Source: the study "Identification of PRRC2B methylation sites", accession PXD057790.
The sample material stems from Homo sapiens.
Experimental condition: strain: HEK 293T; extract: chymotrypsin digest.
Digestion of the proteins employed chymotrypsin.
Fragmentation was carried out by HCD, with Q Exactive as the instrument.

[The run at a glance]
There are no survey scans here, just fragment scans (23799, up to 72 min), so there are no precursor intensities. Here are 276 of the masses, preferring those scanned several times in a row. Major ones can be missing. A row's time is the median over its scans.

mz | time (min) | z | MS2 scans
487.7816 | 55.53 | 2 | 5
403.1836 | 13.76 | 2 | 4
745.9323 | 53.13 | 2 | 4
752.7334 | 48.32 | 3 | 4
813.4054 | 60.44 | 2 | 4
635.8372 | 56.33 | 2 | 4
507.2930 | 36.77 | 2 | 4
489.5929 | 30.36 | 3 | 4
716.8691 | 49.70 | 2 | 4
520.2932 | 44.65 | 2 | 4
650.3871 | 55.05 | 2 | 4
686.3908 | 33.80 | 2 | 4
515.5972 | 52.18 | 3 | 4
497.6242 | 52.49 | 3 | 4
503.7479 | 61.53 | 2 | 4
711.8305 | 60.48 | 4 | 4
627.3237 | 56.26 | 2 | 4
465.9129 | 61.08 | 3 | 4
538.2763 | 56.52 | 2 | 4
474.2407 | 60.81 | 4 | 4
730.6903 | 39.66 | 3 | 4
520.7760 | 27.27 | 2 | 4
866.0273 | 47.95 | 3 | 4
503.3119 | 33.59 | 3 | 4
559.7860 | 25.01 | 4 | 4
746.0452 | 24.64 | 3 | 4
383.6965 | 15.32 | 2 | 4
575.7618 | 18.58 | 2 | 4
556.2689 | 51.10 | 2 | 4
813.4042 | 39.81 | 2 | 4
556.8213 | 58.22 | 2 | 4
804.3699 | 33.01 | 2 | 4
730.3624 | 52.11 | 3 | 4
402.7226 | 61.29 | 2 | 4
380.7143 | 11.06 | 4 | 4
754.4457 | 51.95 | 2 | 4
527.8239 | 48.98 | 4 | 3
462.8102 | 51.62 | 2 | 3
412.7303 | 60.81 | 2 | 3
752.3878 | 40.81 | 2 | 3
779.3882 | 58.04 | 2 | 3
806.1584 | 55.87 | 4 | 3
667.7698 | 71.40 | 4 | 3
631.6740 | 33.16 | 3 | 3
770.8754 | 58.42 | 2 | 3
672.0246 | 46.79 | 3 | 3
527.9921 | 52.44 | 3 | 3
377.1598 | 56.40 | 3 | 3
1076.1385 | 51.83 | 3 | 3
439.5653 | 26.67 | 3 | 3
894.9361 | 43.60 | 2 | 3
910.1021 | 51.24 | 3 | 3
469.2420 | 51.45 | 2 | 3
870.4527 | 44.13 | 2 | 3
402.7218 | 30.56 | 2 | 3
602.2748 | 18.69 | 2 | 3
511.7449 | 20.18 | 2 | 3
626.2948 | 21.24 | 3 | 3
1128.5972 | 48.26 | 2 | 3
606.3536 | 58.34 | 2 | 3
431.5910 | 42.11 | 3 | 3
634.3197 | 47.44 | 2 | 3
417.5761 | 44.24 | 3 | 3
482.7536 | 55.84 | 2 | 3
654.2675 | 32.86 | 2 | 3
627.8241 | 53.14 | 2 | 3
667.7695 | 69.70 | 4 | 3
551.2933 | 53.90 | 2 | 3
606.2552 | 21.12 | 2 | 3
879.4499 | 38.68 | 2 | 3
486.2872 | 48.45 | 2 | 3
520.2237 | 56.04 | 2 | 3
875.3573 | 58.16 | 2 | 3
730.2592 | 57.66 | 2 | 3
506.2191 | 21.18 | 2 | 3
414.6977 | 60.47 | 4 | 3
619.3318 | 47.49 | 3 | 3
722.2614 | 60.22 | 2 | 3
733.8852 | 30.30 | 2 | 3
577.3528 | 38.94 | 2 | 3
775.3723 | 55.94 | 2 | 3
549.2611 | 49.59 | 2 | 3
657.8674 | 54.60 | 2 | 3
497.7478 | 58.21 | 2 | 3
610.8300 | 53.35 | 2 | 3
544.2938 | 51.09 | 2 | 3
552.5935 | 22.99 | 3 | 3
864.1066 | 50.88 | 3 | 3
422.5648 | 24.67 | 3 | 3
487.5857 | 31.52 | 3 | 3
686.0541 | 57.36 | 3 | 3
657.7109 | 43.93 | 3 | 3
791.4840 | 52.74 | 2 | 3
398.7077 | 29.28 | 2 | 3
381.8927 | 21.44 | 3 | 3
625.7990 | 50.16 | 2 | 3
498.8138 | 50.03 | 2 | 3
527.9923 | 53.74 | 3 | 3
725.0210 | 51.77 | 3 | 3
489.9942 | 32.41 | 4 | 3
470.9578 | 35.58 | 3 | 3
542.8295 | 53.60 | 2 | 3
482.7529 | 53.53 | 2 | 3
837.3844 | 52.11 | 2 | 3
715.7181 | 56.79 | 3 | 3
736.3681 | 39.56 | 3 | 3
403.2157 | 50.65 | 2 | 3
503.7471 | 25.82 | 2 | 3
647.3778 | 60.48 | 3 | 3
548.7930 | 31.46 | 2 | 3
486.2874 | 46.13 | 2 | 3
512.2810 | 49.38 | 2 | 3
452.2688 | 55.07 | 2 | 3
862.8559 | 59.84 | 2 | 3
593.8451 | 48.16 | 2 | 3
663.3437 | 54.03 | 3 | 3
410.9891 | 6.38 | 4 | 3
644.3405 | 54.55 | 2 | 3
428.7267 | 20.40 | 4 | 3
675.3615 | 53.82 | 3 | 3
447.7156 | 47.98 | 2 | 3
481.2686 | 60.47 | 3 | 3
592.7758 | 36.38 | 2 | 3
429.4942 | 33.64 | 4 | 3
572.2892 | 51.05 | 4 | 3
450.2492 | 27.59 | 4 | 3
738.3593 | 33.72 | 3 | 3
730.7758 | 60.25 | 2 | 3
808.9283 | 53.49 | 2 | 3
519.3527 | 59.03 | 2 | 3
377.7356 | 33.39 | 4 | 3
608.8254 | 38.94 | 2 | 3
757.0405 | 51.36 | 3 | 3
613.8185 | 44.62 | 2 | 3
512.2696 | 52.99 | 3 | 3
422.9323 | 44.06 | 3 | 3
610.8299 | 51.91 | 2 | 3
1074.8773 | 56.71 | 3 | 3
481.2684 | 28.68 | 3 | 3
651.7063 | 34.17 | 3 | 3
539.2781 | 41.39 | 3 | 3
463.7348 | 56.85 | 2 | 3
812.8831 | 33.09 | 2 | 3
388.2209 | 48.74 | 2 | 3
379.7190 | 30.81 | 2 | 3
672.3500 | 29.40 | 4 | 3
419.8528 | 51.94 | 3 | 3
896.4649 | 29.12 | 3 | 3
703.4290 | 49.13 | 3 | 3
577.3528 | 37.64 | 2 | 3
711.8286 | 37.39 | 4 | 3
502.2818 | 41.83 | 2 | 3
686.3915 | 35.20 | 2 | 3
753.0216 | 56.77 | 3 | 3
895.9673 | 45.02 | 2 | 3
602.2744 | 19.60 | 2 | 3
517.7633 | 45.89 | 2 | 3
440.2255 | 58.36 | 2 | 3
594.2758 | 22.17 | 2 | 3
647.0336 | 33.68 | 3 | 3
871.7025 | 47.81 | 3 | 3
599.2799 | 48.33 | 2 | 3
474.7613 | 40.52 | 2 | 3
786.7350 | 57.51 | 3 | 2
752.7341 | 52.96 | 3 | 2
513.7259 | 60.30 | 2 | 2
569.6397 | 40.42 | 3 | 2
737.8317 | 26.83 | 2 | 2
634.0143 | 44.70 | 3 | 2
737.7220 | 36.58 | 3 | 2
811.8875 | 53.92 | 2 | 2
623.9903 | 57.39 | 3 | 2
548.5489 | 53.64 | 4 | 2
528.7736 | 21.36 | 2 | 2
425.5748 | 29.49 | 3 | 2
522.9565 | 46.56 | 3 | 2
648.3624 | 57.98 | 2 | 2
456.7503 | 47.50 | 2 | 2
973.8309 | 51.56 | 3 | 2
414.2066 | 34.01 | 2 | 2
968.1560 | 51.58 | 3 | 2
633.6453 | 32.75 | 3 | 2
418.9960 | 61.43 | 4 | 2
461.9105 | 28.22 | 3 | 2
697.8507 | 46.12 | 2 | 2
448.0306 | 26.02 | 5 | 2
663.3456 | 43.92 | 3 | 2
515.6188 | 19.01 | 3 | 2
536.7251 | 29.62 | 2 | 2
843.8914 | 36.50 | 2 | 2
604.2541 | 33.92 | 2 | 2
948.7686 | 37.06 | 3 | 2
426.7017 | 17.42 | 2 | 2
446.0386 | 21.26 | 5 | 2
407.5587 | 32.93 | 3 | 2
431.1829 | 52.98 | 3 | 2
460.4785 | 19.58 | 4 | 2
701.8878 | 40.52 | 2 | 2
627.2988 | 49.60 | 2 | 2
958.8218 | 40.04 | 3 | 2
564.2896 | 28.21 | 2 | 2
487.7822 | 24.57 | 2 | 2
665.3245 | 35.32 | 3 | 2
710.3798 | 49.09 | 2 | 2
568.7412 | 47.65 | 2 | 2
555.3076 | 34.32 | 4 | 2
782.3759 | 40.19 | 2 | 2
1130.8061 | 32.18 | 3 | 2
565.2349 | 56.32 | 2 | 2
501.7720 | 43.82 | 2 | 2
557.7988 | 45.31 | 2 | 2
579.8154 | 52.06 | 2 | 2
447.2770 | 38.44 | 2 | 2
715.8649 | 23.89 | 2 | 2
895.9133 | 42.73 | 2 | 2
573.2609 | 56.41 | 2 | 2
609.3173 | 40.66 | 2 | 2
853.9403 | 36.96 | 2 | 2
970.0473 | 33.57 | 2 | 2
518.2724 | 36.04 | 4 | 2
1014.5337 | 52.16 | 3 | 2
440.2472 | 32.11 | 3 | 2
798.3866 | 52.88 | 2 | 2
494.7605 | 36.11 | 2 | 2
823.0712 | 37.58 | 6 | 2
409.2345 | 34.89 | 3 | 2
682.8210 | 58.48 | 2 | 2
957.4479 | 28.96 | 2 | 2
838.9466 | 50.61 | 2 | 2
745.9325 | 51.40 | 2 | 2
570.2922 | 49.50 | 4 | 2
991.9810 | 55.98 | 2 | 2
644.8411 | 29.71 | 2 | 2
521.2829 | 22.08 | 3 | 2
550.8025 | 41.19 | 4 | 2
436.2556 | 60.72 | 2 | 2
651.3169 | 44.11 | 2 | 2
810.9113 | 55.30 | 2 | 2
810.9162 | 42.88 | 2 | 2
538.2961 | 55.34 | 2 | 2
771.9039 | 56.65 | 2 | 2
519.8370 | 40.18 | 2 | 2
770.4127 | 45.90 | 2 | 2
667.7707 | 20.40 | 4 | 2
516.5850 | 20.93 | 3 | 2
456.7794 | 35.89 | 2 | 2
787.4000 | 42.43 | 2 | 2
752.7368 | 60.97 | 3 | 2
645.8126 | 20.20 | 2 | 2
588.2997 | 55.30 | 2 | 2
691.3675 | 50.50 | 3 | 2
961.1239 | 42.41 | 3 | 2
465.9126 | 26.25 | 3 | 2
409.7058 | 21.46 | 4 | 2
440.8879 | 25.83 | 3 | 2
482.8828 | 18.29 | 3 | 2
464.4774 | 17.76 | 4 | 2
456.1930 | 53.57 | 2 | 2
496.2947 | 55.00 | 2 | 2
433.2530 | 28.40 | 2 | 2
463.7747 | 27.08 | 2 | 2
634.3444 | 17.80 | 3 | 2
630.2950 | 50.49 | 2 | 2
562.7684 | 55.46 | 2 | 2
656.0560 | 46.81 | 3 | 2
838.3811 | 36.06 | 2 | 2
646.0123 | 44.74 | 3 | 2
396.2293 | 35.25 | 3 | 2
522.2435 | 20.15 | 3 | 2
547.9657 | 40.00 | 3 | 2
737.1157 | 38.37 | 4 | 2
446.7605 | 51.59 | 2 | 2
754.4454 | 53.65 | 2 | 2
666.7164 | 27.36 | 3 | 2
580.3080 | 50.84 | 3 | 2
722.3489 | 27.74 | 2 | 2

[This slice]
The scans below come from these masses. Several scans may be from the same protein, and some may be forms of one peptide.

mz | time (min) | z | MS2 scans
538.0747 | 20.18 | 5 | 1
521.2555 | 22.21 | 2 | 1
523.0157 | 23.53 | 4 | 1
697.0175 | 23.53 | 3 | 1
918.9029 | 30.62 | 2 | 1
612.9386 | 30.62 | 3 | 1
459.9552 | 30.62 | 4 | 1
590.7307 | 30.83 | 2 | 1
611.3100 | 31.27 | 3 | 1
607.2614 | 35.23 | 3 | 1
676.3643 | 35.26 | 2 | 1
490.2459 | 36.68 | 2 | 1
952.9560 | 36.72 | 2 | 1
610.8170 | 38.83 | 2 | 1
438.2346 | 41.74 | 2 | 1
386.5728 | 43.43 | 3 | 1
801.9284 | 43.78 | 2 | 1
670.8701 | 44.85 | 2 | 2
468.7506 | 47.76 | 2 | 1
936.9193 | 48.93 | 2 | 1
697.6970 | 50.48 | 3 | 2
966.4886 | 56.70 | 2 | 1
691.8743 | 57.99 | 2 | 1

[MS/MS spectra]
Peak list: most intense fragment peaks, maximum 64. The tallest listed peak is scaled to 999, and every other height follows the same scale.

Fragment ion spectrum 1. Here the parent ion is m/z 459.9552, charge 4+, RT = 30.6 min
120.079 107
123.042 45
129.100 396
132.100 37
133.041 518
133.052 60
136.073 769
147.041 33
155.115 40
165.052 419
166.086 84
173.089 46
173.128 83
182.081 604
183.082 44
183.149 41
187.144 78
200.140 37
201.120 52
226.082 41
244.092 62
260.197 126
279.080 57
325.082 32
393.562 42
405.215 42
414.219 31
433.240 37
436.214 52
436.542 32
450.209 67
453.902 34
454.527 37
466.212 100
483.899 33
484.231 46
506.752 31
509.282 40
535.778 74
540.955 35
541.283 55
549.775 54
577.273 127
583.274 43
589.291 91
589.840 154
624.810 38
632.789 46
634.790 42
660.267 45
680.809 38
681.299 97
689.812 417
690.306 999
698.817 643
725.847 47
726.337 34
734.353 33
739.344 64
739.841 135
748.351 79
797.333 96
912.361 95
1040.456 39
Assignments:
ion	m/z
y1	182.081
b2	244.092
b9^2	577.273
b12^2	698.817
b12^3	466.212
b13^2	748.351
b2-H2O	226.082
b5-NH3	583.274
b11-NH3^2	632.789
b12-H2O^2	689.812
b12-NH3^2	690.306
b13-H2O^2	739.344
b13-NH3^2	739.841
imm(Y)	136.073
First choice: QDLKDHMREAGDVC[+57.0215]Y - fairly high

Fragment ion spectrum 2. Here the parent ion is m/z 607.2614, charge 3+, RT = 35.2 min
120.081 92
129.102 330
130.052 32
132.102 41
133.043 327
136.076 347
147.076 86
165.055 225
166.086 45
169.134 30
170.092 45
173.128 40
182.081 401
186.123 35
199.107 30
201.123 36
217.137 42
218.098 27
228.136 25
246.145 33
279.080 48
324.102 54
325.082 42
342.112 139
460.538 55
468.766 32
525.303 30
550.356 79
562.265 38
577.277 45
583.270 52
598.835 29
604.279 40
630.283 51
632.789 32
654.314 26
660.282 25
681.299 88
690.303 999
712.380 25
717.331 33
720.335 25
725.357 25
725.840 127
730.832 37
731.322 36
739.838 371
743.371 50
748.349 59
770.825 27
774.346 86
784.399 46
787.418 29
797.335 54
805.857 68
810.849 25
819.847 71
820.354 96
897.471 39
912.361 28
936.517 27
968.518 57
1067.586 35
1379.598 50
Against scan 1, this peptide measures about 17.03 Da lighter. Recurring here: scan 1's y1. Shifted by that mass, divided by the ion's charge: scan 1's b12^2 to 690.303, b13^2 to 739.838.
Assignments:
ion	m/z
y1	182.081
y2	342.112
b5	583.270
b6	720.335
b10^2	604.279
b11^2	632.789
b12	1379.598
b12^2	690.303
b13^2	739.838
b14^2	819.847
y2-H2O	324.102
b12-H2O^2	681.299
b13-H2O^2	730.832
b13-NH3^2	731.322
b14-H2O^2	810.849
imm(C(cam))	133.043
imm(Y)	136.076
b14^2 iso1	820.354
First choice: [-17.0265]-QDLKDHMREAGDVC[+57.0215]Y - high

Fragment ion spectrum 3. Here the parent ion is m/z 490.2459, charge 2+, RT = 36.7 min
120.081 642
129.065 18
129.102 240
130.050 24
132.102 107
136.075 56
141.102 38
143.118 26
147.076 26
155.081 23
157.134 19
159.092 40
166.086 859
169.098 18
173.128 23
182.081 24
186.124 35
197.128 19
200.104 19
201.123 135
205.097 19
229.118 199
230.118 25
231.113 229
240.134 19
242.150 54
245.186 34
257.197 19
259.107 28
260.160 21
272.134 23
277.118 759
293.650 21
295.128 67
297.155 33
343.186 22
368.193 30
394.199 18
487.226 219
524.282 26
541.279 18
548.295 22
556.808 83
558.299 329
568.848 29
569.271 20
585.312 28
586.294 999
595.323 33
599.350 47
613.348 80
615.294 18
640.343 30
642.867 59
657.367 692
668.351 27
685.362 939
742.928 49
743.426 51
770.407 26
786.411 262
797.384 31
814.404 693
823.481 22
Assignments:
ion	m/z
y1	166.086
y2	295.128
y3	394.199
b2	272.134
b5	487.226
b6	586.294
b6^2	293.650
b7	685.362
b7^2	343.186
b8	814.404
y2-H2O	277.118
b6-NH3	569.271
b8-NH3	797.384
a6	558.299
a7	657.367
a8	786.411
int. VE-CO	201.123
int. VE	229.118
imm(F)	120.081
First choice: RDGTGVVEF - high

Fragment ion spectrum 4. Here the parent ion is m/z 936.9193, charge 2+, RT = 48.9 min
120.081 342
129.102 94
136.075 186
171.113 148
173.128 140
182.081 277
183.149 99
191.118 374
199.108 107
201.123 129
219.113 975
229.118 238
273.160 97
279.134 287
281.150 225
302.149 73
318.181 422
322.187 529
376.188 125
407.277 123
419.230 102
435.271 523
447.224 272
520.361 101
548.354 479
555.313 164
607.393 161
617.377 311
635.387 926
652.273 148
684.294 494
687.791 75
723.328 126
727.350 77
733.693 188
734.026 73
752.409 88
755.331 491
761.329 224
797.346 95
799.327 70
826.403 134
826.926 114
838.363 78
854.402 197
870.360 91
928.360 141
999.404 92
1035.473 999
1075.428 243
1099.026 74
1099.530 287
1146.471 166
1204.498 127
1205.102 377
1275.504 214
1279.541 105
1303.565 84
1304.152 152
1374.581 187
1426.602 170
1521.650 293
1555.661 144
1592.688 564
Assignments:
ion	m/z
y1	182.081
y2	281.150
y9	1035.473
y11	1279.541
y12	1426.602
y13	1555.661
b2	219.113
b3	318.181
b4	447.224
b6	723.328
b7	838.363
b13	1521.650
b13^2	761.329
b14	1592.688
a2	191.118
a4	419.230
int. FVE	376.188
int. PRDAED	684.294
imm(F)	120.081
imm(Y)	136.075
First choice: AFVEFEDPRDAEDAVY - high

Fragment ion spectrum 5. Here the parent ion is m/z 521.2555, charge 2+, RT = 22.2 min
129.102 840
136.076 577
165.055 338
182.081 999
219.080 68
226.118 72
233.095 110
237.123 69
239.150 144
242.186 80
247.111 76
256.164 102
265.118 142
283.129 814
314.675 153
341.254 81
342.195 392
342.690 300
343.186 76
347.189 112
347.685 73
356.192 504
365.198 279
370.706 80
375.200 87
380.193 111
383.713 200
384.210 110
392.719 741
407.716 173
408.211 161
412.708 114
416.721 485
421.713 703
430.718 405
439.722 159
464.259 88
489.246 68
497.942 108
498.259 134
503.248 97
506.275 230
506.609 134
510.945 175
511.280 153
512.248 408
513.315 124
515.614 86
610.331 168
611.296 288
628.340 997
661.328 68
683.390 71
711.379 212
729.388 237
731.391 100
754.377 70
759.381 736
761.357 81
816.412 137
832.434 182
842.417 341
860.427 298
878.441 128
Assignments:
ion	m/z
y1	182.081
y2	283.129
b4	513.315
b5	628.340
b5^2	314.675
b6	759.381
b6^2	380.193
b7	860.427
b7^2	430.718
y2-H2O	265.118
b2-NH3	239.150
b5-H2O	610.331
b7-H2O	842.417
b7-H2O^2	421.713
a6	731.391
a7	832.434
precursor-H2O^2	512.248
int. MT	233.095
imm(Y)	136.076
First choice: VRKEDMTY - fairly high

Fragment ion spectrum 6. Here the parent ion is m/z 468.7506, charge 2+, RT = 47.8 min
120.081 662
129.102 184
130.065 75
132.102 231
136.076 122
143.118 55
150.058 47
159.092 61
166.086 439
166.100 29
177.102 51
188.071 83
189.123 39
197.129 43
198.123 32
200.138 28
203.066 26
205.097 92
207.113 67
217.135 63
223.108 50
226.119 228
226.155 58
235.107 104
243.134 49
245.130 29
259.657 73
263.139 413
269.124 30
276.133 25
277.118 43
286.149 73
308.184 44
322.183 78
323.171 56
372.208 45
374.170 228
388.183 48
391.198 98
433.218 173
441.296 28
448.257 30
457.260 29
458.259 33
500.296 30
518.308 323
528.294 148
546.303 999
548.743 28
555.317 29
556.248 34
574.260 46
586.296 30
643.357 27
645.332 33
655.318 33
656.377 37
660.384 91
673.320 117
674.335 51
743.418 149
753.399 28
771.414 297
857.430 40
Assignments:
ion	m/z
y1	166.086
y3	391.198
b2	286.149
b3	433.218
b4	546.303
b5	643.357
b5^2	322.183
b6	771.414
y2-H2O	276.133
y2-NH3	277.118
y3-NH3	374.170
b2-NH3	269.124
b4-H2O	528.294
b6-H2O	753.399
a4	518.308
a6	743.418
int. PQ-CO	198.123
int. PQ	226.119
imm(F)	120.081
First choice: ERFLPQF - fairly high

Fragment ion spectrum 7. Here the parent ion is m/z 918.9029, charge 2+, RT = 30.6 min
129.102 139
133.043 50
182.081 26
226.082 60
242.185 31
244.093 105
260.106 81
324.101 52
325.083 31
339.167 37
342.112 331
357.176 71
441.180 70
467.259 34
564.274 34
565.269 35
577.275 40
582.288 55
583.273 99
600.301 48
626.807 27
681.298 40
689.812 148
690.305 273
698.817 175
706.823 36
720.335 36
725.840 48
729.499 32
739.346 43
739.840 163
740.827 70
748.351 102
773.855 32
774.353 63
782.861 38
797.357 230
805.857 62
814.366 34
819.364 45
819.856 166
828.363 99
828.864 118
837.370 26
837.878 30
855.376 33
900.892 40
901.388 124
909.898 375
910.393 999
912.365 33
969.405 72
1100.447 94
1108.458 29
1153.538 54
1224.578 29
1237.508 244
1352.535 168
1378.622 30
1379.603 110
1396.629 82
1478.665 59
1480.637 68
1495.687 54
Same neutral mass as scan 1, in a different charge state and at about the same time. The peaks in common include scan 1's b2, b9^2, b12^2, b13^2 and y1.
Assignments:
ion	m/z
y1	182.081
y2	342.112
y3	441.180
y8	969.405
y9	1100.447
y10	1237.508
y11	1352.535
y12	1480.637
y12^2	740.827
y13^2	797.357
b2	244.093
b3	357.176
b5	600.301
b9	1153.538
b9^2	577.275
b10	1224.578
b12	1396.629
b12^2	698.817
b13	1495.687
b13^2	748.351
b14^2	828.363
y2-H2O	324.101
b2-H2O	226.082
b3-H2O	339.167
b4-H2O	467.259
b5-H2O	582.288
b5-NH3	583.273
b6-NH3	720.335
b12-H2O	1378.622
b12-NH3	1379.603
b12-H2O^2	689.812
b12-NH3^2	690.305
b13-NH3	1478.665
b13-H2O^2	739.346
b13-NH3^2	739.840
b14-H2O^2	819.364
b14-NH3^2	819.856
precursor-H2O^2	909.898
precursor-NH3^2	910.393
int. LK	242.185
int. VC[+57.0215]	260.106
imm(C(cam))	133.043
b14^2 iso1	828.864
First choice: QDLKDHMREAGDVC[+57.0215]Y - high

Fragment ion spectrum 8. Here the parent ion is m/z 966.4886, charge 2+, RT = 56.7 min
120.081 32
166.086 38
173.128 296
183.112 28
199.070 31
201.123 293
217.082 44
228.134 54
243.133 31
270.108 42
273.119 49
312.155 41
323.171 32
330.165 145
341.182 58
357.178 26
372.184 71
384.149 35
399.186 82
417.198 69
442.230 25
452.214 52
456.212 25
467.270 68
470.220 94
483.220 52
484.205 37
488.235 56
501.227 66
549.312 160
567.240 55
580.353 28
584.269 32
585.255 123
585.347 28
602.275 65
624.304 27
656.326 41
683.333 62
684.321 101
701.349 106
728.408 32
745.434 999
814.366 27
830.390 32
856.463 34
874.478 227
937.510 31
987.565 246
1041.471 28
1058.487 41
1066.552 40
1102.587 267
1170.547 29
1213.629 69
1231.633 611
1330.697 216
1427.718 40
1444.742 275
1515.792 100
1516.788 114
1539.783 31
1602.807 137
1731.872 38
Assignments:
ion	m/z
y1	166.086
y4	549.312
y6	745.434
y7	874.478
y8	987.565
y9	1102.587
y10	1231.633
y11	1330.697
y12	1444.742
y13	1515.792
y14	1602.807
y15	1731.872
b2	201.123
b3	330.165
b4	417.198
b5	488.235
b6	602.275
b7	701.349
b8	830.390
b10	1058.487
b14	1539.783
y6-NH3	728.408
y7-H2O	856.463
y10-H2O	1213.629
y12-NH3	1427.718
b2-H2O	183.112
b3-H2O	312.155
b4-H2O	399.186
b5-H2O	470.220
b6-H2O	584.269
b6-NH3	585.255
b7-H2O	683.333
b7-NH3	684.321
b10-NH3	1041.471
a2	173.128
int. ES-H2O	199.070
int. ES	217.082
int. NL	228.134
int. LE	243.133
int. SAN	273.119
int. PVRN	467.270
int. PVRNL	580.353
imm(F)	120.081
y13 iso1	1516.788
First choice: SLESANVEDLEPVRNLF - high

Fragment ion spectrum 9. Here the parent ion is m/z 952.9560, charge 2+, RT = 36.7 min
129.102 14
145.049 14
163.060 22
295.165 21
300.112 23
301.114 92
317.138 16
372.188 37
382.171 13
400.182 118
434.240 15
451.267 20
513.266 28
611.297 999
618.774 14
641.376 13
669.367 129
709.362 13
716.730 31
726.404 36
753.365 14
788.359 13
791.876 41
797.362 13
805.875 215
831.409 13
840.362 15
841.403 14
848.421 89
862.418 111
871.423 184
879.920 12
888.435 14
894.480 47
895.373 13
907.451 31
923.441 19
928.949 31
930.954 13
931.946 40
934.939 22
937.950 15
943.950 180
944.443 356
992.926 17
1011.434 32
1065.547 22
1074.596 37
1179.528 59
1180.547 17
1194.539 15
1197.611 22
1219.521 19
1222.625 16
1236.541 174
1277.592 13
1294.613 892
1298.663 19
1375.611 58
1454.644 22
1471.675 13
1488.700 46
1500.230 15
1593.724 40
Assignments:
ion	m/z
y2	295.165
y3	451.267
y4	611.297
y6	840.362
y8	1011.434
y10	1179.528
y11	1236.541
y11^2	618.774
y13^2	753.365
y15^2	831.409
y17^2	888.435
b4	301.114
b5	400.182
b6	513.266
b7	669.367
b10	894.480
b12	1065.547
b14	1294.613
b15	1454.644
b16^2	805.875
b17^2	862.418
y3-NH3	434.240
y11-NH3	1219.521
y12-NH3	1375.611
y13-NH3	1488.700
y17-NH3^2	879.920
b5-H2O	382.171
b8-NH3	709.362
b14-NH3	1277.592
b16-NH3	1593.724
b16-NH3^2	797.362
a5	372.188
a7	641.376
precursor-H2O^2	943.950
precursor-NH3^2	944.443
int. C[+57.0215]R	317.138
First choice: [+42.0106]-SGGGVIRGPAGNNDC[+57.0215]RIY - high

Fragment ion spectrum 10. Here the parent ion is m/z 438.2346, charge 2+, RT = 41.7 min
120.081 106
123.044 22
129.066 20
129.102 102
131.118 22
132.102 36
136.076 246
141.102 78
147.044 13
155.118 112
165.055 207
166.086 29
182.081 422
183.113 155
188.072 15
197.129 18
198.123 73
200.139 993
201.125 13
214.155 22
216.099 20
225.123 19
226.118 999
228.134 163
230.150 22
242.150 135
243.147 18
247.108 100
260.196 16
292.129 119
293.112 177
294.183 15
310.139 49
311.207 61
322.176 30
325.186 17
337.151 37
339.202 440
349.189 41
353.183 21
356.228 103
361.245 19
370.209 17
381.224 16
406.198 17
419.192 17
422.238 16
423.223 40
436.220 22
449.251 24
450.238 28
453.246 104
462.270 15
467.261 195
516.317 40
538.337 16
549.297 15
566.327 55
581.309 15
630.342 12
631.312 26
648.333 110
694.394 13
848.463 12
Assignments:
ion	m/z
y1	182.081
y2	310.139
y3	423.223
y5	648.333
b2	228.134
b3	325.186
b4	453.246
b5	566.327
b6	694.394
y2-H2O	292.129
y2-NH3	293.112
y3-NH3	406.198
y5-NH3	631.312
b4-NH3	436.220
b5-NH3	549.297
a2	200.139
a5	538.337
int. PQ-CO	198.123
int. QI-CO	214.155
int. PQ	226.118
int. QI	242.150
int. IPQ	339.202
int. QIQ	370.209
int. PQIQ	467.261
imm(Y)	136.076
First choice: NIPQIQY - high

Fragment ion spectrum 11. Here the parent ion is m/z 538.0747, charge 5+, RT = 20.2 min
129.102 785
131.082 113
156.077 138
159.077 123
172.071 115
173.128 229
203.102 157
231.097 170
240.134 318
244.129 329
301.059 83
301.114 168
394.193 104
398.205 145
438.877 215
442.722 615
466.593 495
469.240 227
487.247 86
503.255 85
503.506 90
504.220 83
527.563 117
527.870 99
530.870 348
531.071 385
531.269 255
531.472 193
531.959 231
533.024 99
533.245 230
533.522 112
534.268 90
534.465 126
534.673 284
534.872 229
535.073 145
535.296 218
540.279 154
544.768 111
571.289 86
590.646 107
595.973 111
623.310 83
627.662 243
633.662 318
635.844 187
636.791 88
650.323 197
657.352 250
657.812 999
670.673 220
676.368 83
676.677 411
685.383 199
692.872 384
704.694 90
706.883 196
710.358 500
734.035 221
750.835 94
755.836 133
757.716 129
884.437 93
Assignments:
ion	m/z
y4	535.296
y5	650.323
y6^2	394.193
y7	884.437
y7^2	442.722
y9^2	571.289
y11^3	466.593
y14^3	590.646
y15^3	633.662
y16^3	676.677
y17^3	710.358
y18^3	734.035
y19^3	757.716
b5	487.247
b5^2	244.129
b2-H2O	240.134
b4-H2O	398.205
b5-H2O	469.240
b6-H2O	540.279
precursor-H2O^5	534.465
precursor-NH3^5	534.673
precursor-NH3^5 iso1	534.872
precursor-NH3^5 iso2	535.073
First choice: EKSAAATEEEKDKKKEPHDVRNF - high

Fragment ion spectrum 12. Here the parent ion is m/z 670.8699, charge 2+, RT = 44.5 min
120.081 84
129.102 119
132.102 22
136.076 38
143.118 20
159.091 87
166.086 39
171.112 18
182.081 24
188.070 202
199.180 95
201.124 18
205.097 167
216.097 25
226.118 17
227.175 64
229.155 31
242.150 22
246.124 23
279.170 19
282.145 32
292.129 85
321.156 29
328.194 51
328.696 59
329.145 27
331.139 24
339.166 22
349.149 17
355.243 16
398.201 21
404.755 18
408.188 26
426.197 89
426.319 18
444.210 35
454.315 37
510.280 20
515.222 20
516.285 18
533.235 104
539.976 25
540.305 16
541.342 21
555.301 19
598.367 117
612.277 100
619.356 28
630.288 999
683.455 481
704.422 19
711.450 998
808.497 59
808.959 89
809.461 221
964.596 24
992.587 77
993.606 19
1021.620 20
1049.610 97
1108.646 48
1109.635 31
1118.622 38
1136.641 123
Assignments:
ion	m/z
y1	205.097
y2	292.129
y3	349.149
y5	533.235
y6	630.288
b3	355.243
b4	454.315
b5	541.342
b6	598.367
b7	711.450
b8	808.497
b8^2	404.755
b10	992.587
b11	1049.610
b12	1136.641
y3-H2O	331.139
y5-H2O	515.222
y6-H2O	612.277
b12-H2O	1118.622
a4	426.319
a7	683.455
a10	964.596
a11	1021.620
a12	1108.646
int. GL-CO	143.118
int. GL	171.112
int. PPS	282.145
int. PSGS	329.145
int. PPSG	339.166
int. PPSGS	426.197
imm(W)	159.091
First choice: RVVVSGLPPSGSW - high

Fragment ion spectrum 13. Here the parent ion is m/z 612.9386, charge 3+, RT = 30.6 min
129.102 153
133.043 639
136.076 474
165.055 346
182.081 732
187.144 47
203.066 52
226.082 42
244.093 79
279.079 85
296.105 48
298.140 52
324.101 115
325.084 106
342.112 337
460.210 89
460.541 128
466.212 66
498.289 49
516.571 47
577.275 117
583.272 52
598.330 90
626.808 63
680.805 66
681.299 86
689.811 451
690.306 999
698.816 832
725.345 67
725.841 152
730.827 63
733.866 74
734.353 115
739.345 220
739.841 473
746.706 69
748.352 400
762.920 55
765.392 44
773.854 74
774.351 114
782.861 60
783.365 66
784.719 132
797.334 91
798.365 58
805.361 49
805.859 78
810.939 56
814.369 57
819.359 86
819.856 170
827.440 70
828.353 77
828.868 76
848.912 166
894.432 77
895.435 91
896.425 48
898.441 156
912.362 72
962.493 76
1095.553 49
Same neutral mass as scan 1, at another charge and at about the same time. Recurring here: that scan's b2, b9^2, b12^2, b13^2 and y1.
Assignments:
ion	m/z
y1	182.081
y2	342.112
b2	244.093
b9^2	577.275
b12^2	698.816
b13^2	748.352
y2-H2O	324.101
b2-H2O	226.082
b5-NH3	583.272
b12-H2O^2	689.811
b12-NH3^2	690.306
b13-H2O^2	739.345
b13-NH3^2	739.841
b14-H2O^2	819.359
b14-NH3^2	819.856
imm(C(cam))	133.043
imm(Y)	136.076
First choice: QDLKDHMREAGDVC[+57.0215]Y - fairly high

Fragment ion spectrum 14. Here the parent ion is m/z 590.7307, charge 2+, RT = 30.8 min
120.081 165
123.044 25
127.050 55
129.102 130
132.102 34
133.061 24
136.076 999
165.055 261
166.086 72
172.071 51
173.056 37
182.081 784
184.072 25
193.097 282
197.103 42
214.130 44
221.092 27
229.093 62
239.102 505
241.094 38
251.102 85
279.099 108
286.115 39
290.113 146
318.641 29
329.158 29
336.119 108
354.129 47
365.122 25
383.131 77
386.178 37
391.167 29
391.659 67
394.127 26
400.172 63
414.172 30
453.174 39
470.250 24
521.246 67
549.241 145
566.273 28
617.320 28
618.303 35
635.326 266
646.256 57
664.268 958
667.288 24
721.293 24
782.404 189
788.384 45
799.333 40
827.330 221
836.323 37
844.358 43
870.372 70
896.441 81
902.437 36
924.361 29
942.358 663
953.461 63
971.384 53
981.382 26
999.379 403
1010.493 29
Assignments:
ion	m/z
y1	182.081
y2	239.102
y3	354.129
b2	214.130
b3	329.158
b4	386.178
b5	549.241
b6	664.268
b7	827.330
b7^2	414.172
b8	942.358
b9	999.379
y2-H2O	221.092
y3-H2O	336.119
b2-NH3	197.103
b6-H2O	646.256
a5	521.246
a7	799.333
a9	971.384
int. DG	173.056
int. YD-CO	251.102
int. YD	279.099
int. DYD	394.127
imm(Y)	136.076
First choice: GRDGYDYDGY - high

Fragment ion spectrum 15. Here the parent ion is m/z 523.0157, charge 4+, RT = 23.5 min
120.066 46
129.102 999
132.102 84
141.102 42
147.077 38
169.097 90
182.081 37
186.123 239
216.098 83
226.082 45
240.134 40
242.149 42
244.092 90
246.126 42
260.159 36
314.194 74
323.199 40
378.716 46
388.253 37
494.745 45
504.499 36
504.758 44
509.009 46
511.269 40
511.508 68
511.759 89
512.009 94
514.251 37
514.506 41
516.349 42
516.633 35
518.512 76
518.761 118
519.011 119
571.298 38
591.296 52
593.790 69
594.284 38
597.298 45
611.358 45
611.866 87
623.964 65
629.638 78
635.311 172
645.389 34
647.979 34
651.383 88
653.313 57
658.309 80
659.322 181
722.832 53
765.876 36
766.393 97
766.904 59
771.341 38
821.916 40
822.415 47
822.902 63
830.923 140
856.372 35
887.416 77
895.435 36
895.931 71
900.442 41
Assignments:
ion	m/z
y1	132.102
y2	260.159
y3	388.253
y4	516.349
y5	645.389
y5^2	323.199
y12^2	766.393
y12^3	511.269
y13^2	830.923
y14^2	895.435
y14^3	597.298
y15^3	635.311
b2	186.123
b10^2	593.790
b11^2	658.309
b12^2	722.832
b16^3	653.313
y2-H2O	242.149
y5-H2O^2	314.194
y6-H2O^2	378.716
y13-H2O^2	821.916
y13-NH3^2	822.415
b2-NH3	169.097
precursor-H2O^4	518.512
precursor-NH3^4	518.761
precursor-NH3^4 iso1	519.011
y14^2 iso1	895.931
First choice: GKNEETLREEEEEKKQL - high

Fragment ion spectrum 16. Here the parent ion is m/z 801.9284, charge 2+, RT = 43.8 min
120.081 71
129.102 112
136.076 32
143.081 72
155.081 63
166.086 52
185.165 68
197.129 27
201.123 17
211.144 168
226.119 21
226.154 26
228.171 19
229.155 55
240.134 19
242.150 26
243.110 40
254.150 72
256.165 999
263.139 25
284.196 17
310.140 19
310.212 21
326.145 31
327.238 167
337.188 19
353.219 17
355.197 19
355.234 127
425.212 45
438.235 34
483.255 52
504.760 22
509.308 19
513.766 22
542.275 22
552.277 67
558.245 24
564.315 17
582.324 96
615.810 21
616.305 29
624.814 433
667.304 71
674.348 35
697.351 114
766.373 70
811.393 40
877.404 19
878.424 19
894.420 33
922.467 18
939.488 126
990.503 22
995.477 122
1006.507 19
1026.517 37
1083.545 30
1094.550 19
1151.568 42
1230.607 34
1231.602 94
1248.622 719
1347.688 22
Assignments:
ion	m/z
y1	166.086
y3	310.140
y4	438.235
y5	552.277
y6	667.304
y7	766.373
y9	995.477
y10	1094.550
y11	1151.568
y12	1248.622
y12^2	624.814
y13	1347.688
y13^2	674.348
b2	143.081
b3	256.165
b4	355.234
b6	509.308
y8-NH3	877.404
y12-H2O	1230.607
y12-NH3	1231.602
y12-H2O^2	615.810
y12-NH3^2	616.305
a3	228.171
a4	327.238
int. PG	155.081
int. VP	197.129
int. VT	201.123
int. VPG	254.150
int. ALV	284.196
int. LVP	310.212
int. VPGV	353.219
int. PGVT	355.197
int. PGVTQ	483.255
int. PGVTQV	582.324
imm(F)	120.081
First choice: AALVPGVTQVDNKSGF - high

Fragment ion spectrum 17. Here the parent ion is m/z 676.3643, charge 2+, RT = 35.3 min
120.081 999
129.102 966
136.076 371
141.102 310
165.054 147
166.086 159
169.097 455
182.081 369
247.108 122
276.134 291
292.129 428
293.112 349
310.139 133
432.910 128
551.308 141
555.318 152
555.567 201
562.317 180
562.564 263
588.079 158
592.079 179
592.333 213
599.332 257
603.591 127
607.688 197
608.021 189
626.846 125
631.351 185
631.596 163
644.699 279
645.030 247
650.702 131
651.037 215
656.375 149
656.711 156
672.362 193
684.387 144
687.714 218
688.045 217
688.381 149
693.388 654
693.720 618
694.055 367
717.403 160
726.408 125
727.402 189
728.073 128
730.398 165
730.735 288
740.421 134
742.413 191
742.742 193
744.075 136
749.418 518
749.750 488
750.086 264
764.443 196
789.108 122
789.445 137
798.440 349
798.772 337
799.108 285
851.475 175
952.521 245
Assignments: -
First choice: no confident match

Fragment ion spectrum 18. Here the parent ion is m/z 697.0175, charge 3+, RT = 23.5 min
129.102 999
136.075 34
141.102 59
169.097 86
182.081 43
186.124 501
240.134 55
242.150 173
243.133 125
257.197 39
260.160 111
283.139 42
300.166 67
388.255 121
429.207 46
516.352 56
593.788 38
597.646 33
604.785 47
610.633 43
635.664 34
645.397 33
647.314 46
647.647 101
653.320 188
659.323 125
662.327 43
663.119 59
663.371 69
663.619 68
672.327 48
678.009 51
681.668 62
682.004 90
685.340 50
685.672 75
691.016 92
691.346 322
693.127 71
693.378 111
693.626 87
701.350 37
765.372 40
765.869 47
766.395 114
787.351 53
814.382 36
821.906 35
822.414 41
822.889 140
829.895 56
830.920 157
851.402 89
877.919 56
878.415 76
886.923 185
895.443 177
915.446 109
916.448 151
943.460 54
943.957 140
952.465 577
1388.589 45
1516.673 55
The same neutral mass as scan 15, in a different charge state and at about the same time. Recurring here: that scan's b10^2, y2, y3, y4, y5, y12^2, y13^2 and y14^2.
Assignments:
ion	m/z
y2	260.160
y3	388.255
y4	516.352
y5	645.397
y12^2	766.395
y13^2	830.920
y14^2	895.443
y15^2	952.465
y16^3	678.009
b2	186.124
b3	300.166
b4	429.207
b10^2	593.788
b13^2	787.351
b14^2	851.402
b15^2	915.446
y2-H2O	242.150
y2-NH3	243.133
y13-NH3^2	822.414
y14-NH3^2	886.923
y15-H2O^2	943.460
y15-NH3^2	943.957
b2-NH3	169.097
b3-NH3	283.139
precursor-H2O^3	691.016
precursor-NH3^3	691.346
int. KK	257.197
First choice: GKNEETLREEEEEKKQL - high

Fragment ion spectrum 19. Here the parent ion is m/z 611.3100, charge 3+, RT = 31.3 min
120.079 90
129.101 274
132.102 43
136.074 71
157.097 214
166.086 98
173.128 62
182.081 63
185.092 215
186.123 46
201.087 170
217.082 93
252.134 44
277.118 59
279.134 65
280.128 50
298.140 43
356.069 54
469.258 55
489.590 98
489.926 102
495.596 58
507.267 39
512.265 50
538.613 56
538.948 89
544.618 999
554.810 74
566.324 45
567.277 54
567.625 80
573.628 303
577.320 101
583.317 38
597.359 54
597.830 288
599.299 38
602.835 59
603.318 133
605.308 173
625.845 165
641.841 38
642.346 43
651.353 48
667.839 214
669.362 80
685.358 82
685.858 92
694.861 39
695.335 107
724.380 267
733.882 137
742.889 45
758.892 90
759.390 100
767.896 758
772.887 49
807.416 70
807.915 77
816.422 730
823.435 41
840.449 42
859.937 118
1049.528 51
Assignments:
ion	m/z
y1	166.086
y5	567.277
y7	695.335
y8	823.435
y10	1049.528
y11^2	603.318
y12^2	667.839
y13^2	724.380
y14^2	767.896
y14^3	512.265
y15^2	816.422
y15^3	544.618
y16^2	859.937
y16^3	573.628
b2	201.087
b3	298.140
y2-H2O	277.118
y14-H2O^2	758.892
y14-NH3^2	759.390
y15-H2O^2	807.416
y15-NH3^2	807.915
b3-H2O	280.128
precursor-H2O^3	605.308
int. SP-CO	157.097
int. SP	185.092
int. KG	186.123
int. SE	217.082
int. PSLER	583.317
imm(F)	120.079
First choice: [+42.0106]-ASPSLERPEKGAGKSEF - high

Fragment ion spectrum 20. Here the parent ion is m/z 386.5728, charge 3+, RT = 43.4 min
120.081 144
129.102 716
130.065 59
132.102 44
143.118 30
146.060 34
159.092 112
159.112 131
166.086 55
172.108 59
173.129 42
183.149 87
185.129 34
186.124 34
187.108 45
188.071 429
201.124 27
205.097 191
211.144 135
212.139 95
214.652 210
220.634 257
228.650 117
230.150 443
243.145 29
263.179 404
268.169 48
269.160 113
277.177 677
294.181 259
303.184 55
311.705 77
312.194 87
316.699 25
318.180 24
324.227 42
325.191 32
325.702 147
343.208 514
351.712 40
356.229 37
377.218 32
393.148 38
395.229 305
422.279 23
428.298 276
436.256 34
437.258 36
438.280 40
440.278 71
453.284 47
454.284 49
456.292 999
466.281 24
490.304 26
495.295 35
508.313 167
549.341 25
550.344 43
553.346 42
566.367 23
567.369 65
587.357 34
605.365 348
Assignments:
ion	m/z
y1	166.086
y2	294.181
y3	395.229
y4	508.313
y5	605.365
y5^2	303.184
y6^2	351.712
b2	187.108
b3	343.208
b3^2	172.108
b4	456.292
b4^2	228.650
b5	553.346
b5^2	277.177
b6^2	325.702
y3-H2O	377.218
y4-H2O	490.304
y5-H2O	587.357
b4-H2O	438.280
b5-H2O^2	268.169
b6-H2O^2	316.699
a2	159.112
a4	428.298
int. LP-CO	183.149
int. LP	211.144
int. TK-H2O	212.139
int. TK	230.150
int. PIT	312.194
imm(F)	120.081
First choice: SVRLPPITKF - high

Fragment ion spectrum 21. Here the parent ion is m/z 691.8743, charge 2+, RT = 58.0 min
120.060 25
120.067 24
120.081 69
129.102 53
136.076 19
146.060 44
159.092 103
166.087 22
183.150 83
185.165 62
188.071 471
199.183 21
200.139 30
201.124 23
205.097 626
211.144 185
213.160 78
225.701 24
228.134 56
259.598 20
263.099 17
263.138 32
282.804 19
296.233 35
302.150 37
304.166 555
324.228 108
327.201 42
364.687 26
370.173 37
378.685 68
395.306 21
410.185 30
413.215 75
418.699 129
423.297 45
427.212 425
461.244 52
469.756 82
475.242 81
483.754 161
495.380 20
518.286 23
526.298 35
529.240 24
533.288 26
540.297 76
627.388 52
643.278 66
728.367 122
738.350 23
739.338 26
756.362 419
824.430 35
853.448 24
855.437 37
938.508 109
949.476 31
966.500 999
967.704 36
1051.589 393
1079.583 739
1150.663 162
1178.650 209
Assignments:
ion	m/z
y1	205.097
y2	304.166
y5	627.388
b4	529.240
b5	643.278
b6	756.362
b6^2	378.685
b7^2	427.212
b8	966.500
b8^2	483.754
b9	1079.583
b9^2	540.297
b10	1178.650
b6-H2O	738.350
b6-NH3	739.338
b6-NH3^2	370.173
b7-NH3^2	418.699
b8-NH3	949.476
b8-NH3^2	475.242
a6	728.367
a8	938.508
a9	1051.589
a10	1150.663
int. LP-CO	183.150
int. IV-CO	185.165
int. NL-CO	200.139
int. LP	211.144
int. IV	213.160
int. NL	228.134
int. LPL	324.228
int. PLIV	423.297
imm(W)	159.092
First choice: NERENLPLIVW - high

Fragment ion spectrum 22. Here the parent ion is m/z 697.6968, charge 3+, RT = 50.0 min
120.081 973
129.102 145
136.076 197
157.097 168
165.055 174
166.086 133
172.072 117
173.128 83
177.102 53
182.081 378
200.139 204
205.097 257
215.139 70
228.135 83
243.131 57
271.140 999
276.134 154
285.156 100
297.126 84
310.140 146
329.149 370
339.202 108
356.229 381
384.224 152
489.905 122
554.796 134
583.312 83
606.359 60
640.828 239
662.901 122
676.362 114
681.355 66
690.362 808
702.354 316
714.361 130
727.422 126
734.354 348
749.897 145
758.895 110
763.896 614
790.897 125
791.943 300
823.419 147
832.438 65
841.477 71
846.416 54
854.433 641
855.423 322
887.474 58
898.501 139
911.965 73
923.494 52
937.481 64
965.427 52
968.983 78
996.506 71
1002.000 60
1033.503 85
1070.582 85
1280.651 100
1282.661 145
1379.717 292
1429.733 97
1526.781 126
Assignments:
ion	m/z
y1	182.081
y2	329.149
y14^2	854.433
y17^2	996.506
b2	157.097
b3	271.140
b4	384.224
b15^2	832.438
a2	129.102
a4	356.229
int. GNL	285.156
int. PPD	310.140
imm(F)	120.081
imm(Y)	136.076
First choice: VGNLPPDIRTKDIEDVFY - fairly high

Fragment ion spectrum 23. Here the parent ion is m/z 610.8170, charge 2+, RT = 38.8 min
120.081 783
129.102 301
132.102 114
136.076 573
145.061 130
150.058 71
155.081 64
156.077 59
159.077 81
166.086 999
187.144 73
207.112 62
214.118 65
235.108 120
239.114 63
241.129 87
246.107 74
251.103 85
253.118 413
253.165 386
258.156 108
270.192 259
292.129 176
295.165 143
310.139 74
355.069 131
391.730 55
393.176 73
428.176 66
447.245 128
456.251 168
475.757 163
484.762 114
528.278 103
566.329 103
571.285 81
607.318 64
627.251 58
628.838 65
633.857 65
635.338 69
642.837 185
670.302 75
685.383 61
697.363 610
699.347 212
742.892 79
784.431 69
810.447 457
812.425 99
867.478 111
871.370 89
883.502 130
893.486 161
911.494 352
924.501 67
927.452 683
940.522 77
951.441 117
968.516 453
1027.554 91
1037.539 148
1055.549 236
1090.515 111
Assignments:
ion	m/z
y1	166.086
y2	253.118
y3	310.139
y10	951.441
b2	270.192
b7	697.363
b8	810.447
b9	911.494
b9^2	456.251
b10	968.516
b10^2	484.762
b11	1055.549
b11^2	528.278
y2-H2O	235.108
y3-H2O	292.129
y4-H2O	393.176
y11-NH3	1090.515
b2-NH3	253.165
b9-H2O	893.486
b9-H2O^2	447.245
b10-H2O^2	475.757
b11-H2O	1037.539
a9	883.502
a10	940.522
a11	1027.554
int. GS	145.061
int. PG	155.081
int. AS	159.077
int. TGS	246.107
int. PGASD	428.176
imm(F)	120.081
First choice: LRPGASDLTGSF - high

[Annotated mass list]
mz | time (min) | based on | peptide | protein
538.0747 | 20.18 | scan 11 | EKSAAATEEEKDKKKEPHDVRNF | DHX29
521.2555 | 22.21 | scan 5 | VRKEDMTY | SRSF1
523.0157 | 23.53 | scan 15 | GKNEETLREEEEEKKQL | MRPS25
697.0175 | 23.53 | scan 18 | GKNEETLREEEEEKKQL | MRPS25
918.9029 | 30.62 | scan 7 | QDLKDHMREAGDVC[+57.0215]Y | SRSF1 (or a close relative)
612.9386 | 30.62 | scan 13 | QDLKDHMREAGDVC[+57.0215]Y | SRSF1 (or a close relative)
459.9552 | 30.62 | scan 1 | QDLKDHMREAGDVC[+57.0215]Y | SRSF1 (or a close relative)
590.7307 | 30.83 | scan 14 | GRDGYDYDGY | SRSF1
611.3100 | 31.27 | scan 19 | [+42.0106]-ASPSLERPEKGAGKSEF | KRR1
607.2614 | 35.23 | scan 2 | [-17.0265]-QDLKDHMREAGDVC[+57.0215]Y | SRSF1 (or a close relative)
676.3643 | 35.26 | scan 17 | no label | -
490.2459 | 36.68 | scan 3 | RDGTGVVEF | SRSF1
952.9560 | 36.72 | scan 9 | [+42.0106]-SGGGVIRGPAGNNDC[+57.0215]RIY | SRSF1
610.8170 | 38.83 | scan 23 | LRPGASDLTGSF | DPM1
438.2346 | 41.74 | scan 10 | NIPQIQY | MRPS25
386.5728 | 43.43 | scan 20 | SVRLPPITKF | WDR36
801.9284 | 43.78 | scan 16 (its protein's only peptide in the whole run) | AALVPGVTQVDNKSGF | METTL17 (rests on one peptide)
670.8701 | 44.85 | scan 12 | RVVVSGLPPSGSW | SRSF1
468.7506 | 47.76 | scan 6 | ERFLPQF | KRR1
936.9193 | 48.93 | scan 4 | AFVEFEDPRDAEDAVY | SRSF1
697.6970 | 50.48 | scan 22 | VGNLPPDIRTKDIEDVFY | SRSF1
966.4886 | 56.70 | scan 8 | SLESANVEDLEPVRNLF | DHX29
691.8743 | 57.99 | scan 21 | NERENLPLIVW | DPM1

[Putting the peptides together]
- Scans 1, 2, 3, 4, 5, 7, 9, 12, 13, 14 and 22: 8 peptides of Serine/arginine-rich splicing factor 1 (SRSF1, Q07955). These scans cover residues 2-37, 57-82, 122-149 and 154-170 of its 248 residues. 1 of the peptides could also come from a close relative.
- Scans 6 and 19: 2 peptides of KRR1 small subunit processome component homolog (KRR1, Q13601). These scans cover residues 2-18 and 240-246 of its 381 residues.
- Scans 8 and 11: 2 peptides of ATP-dependent RNA helicase DHX29 (DHX29, Q7Z478). These scans cover residues 345-367 and 537-553 of its 1369 residues.
- Scans 10, 15 and 18: 2 peptides of Small ribosomal subunit protein mS25 (MRPS25, P82663). These scans cover residues 51-57 and 107-123 of its 173 residues.
- Scans 21 and 23: 2 peptides of Dolichol-phosphate mannosyltransferase subunit 1 (DPM1, O60762). These scans cover residues 35-45 and 176-187 of its 260 residues.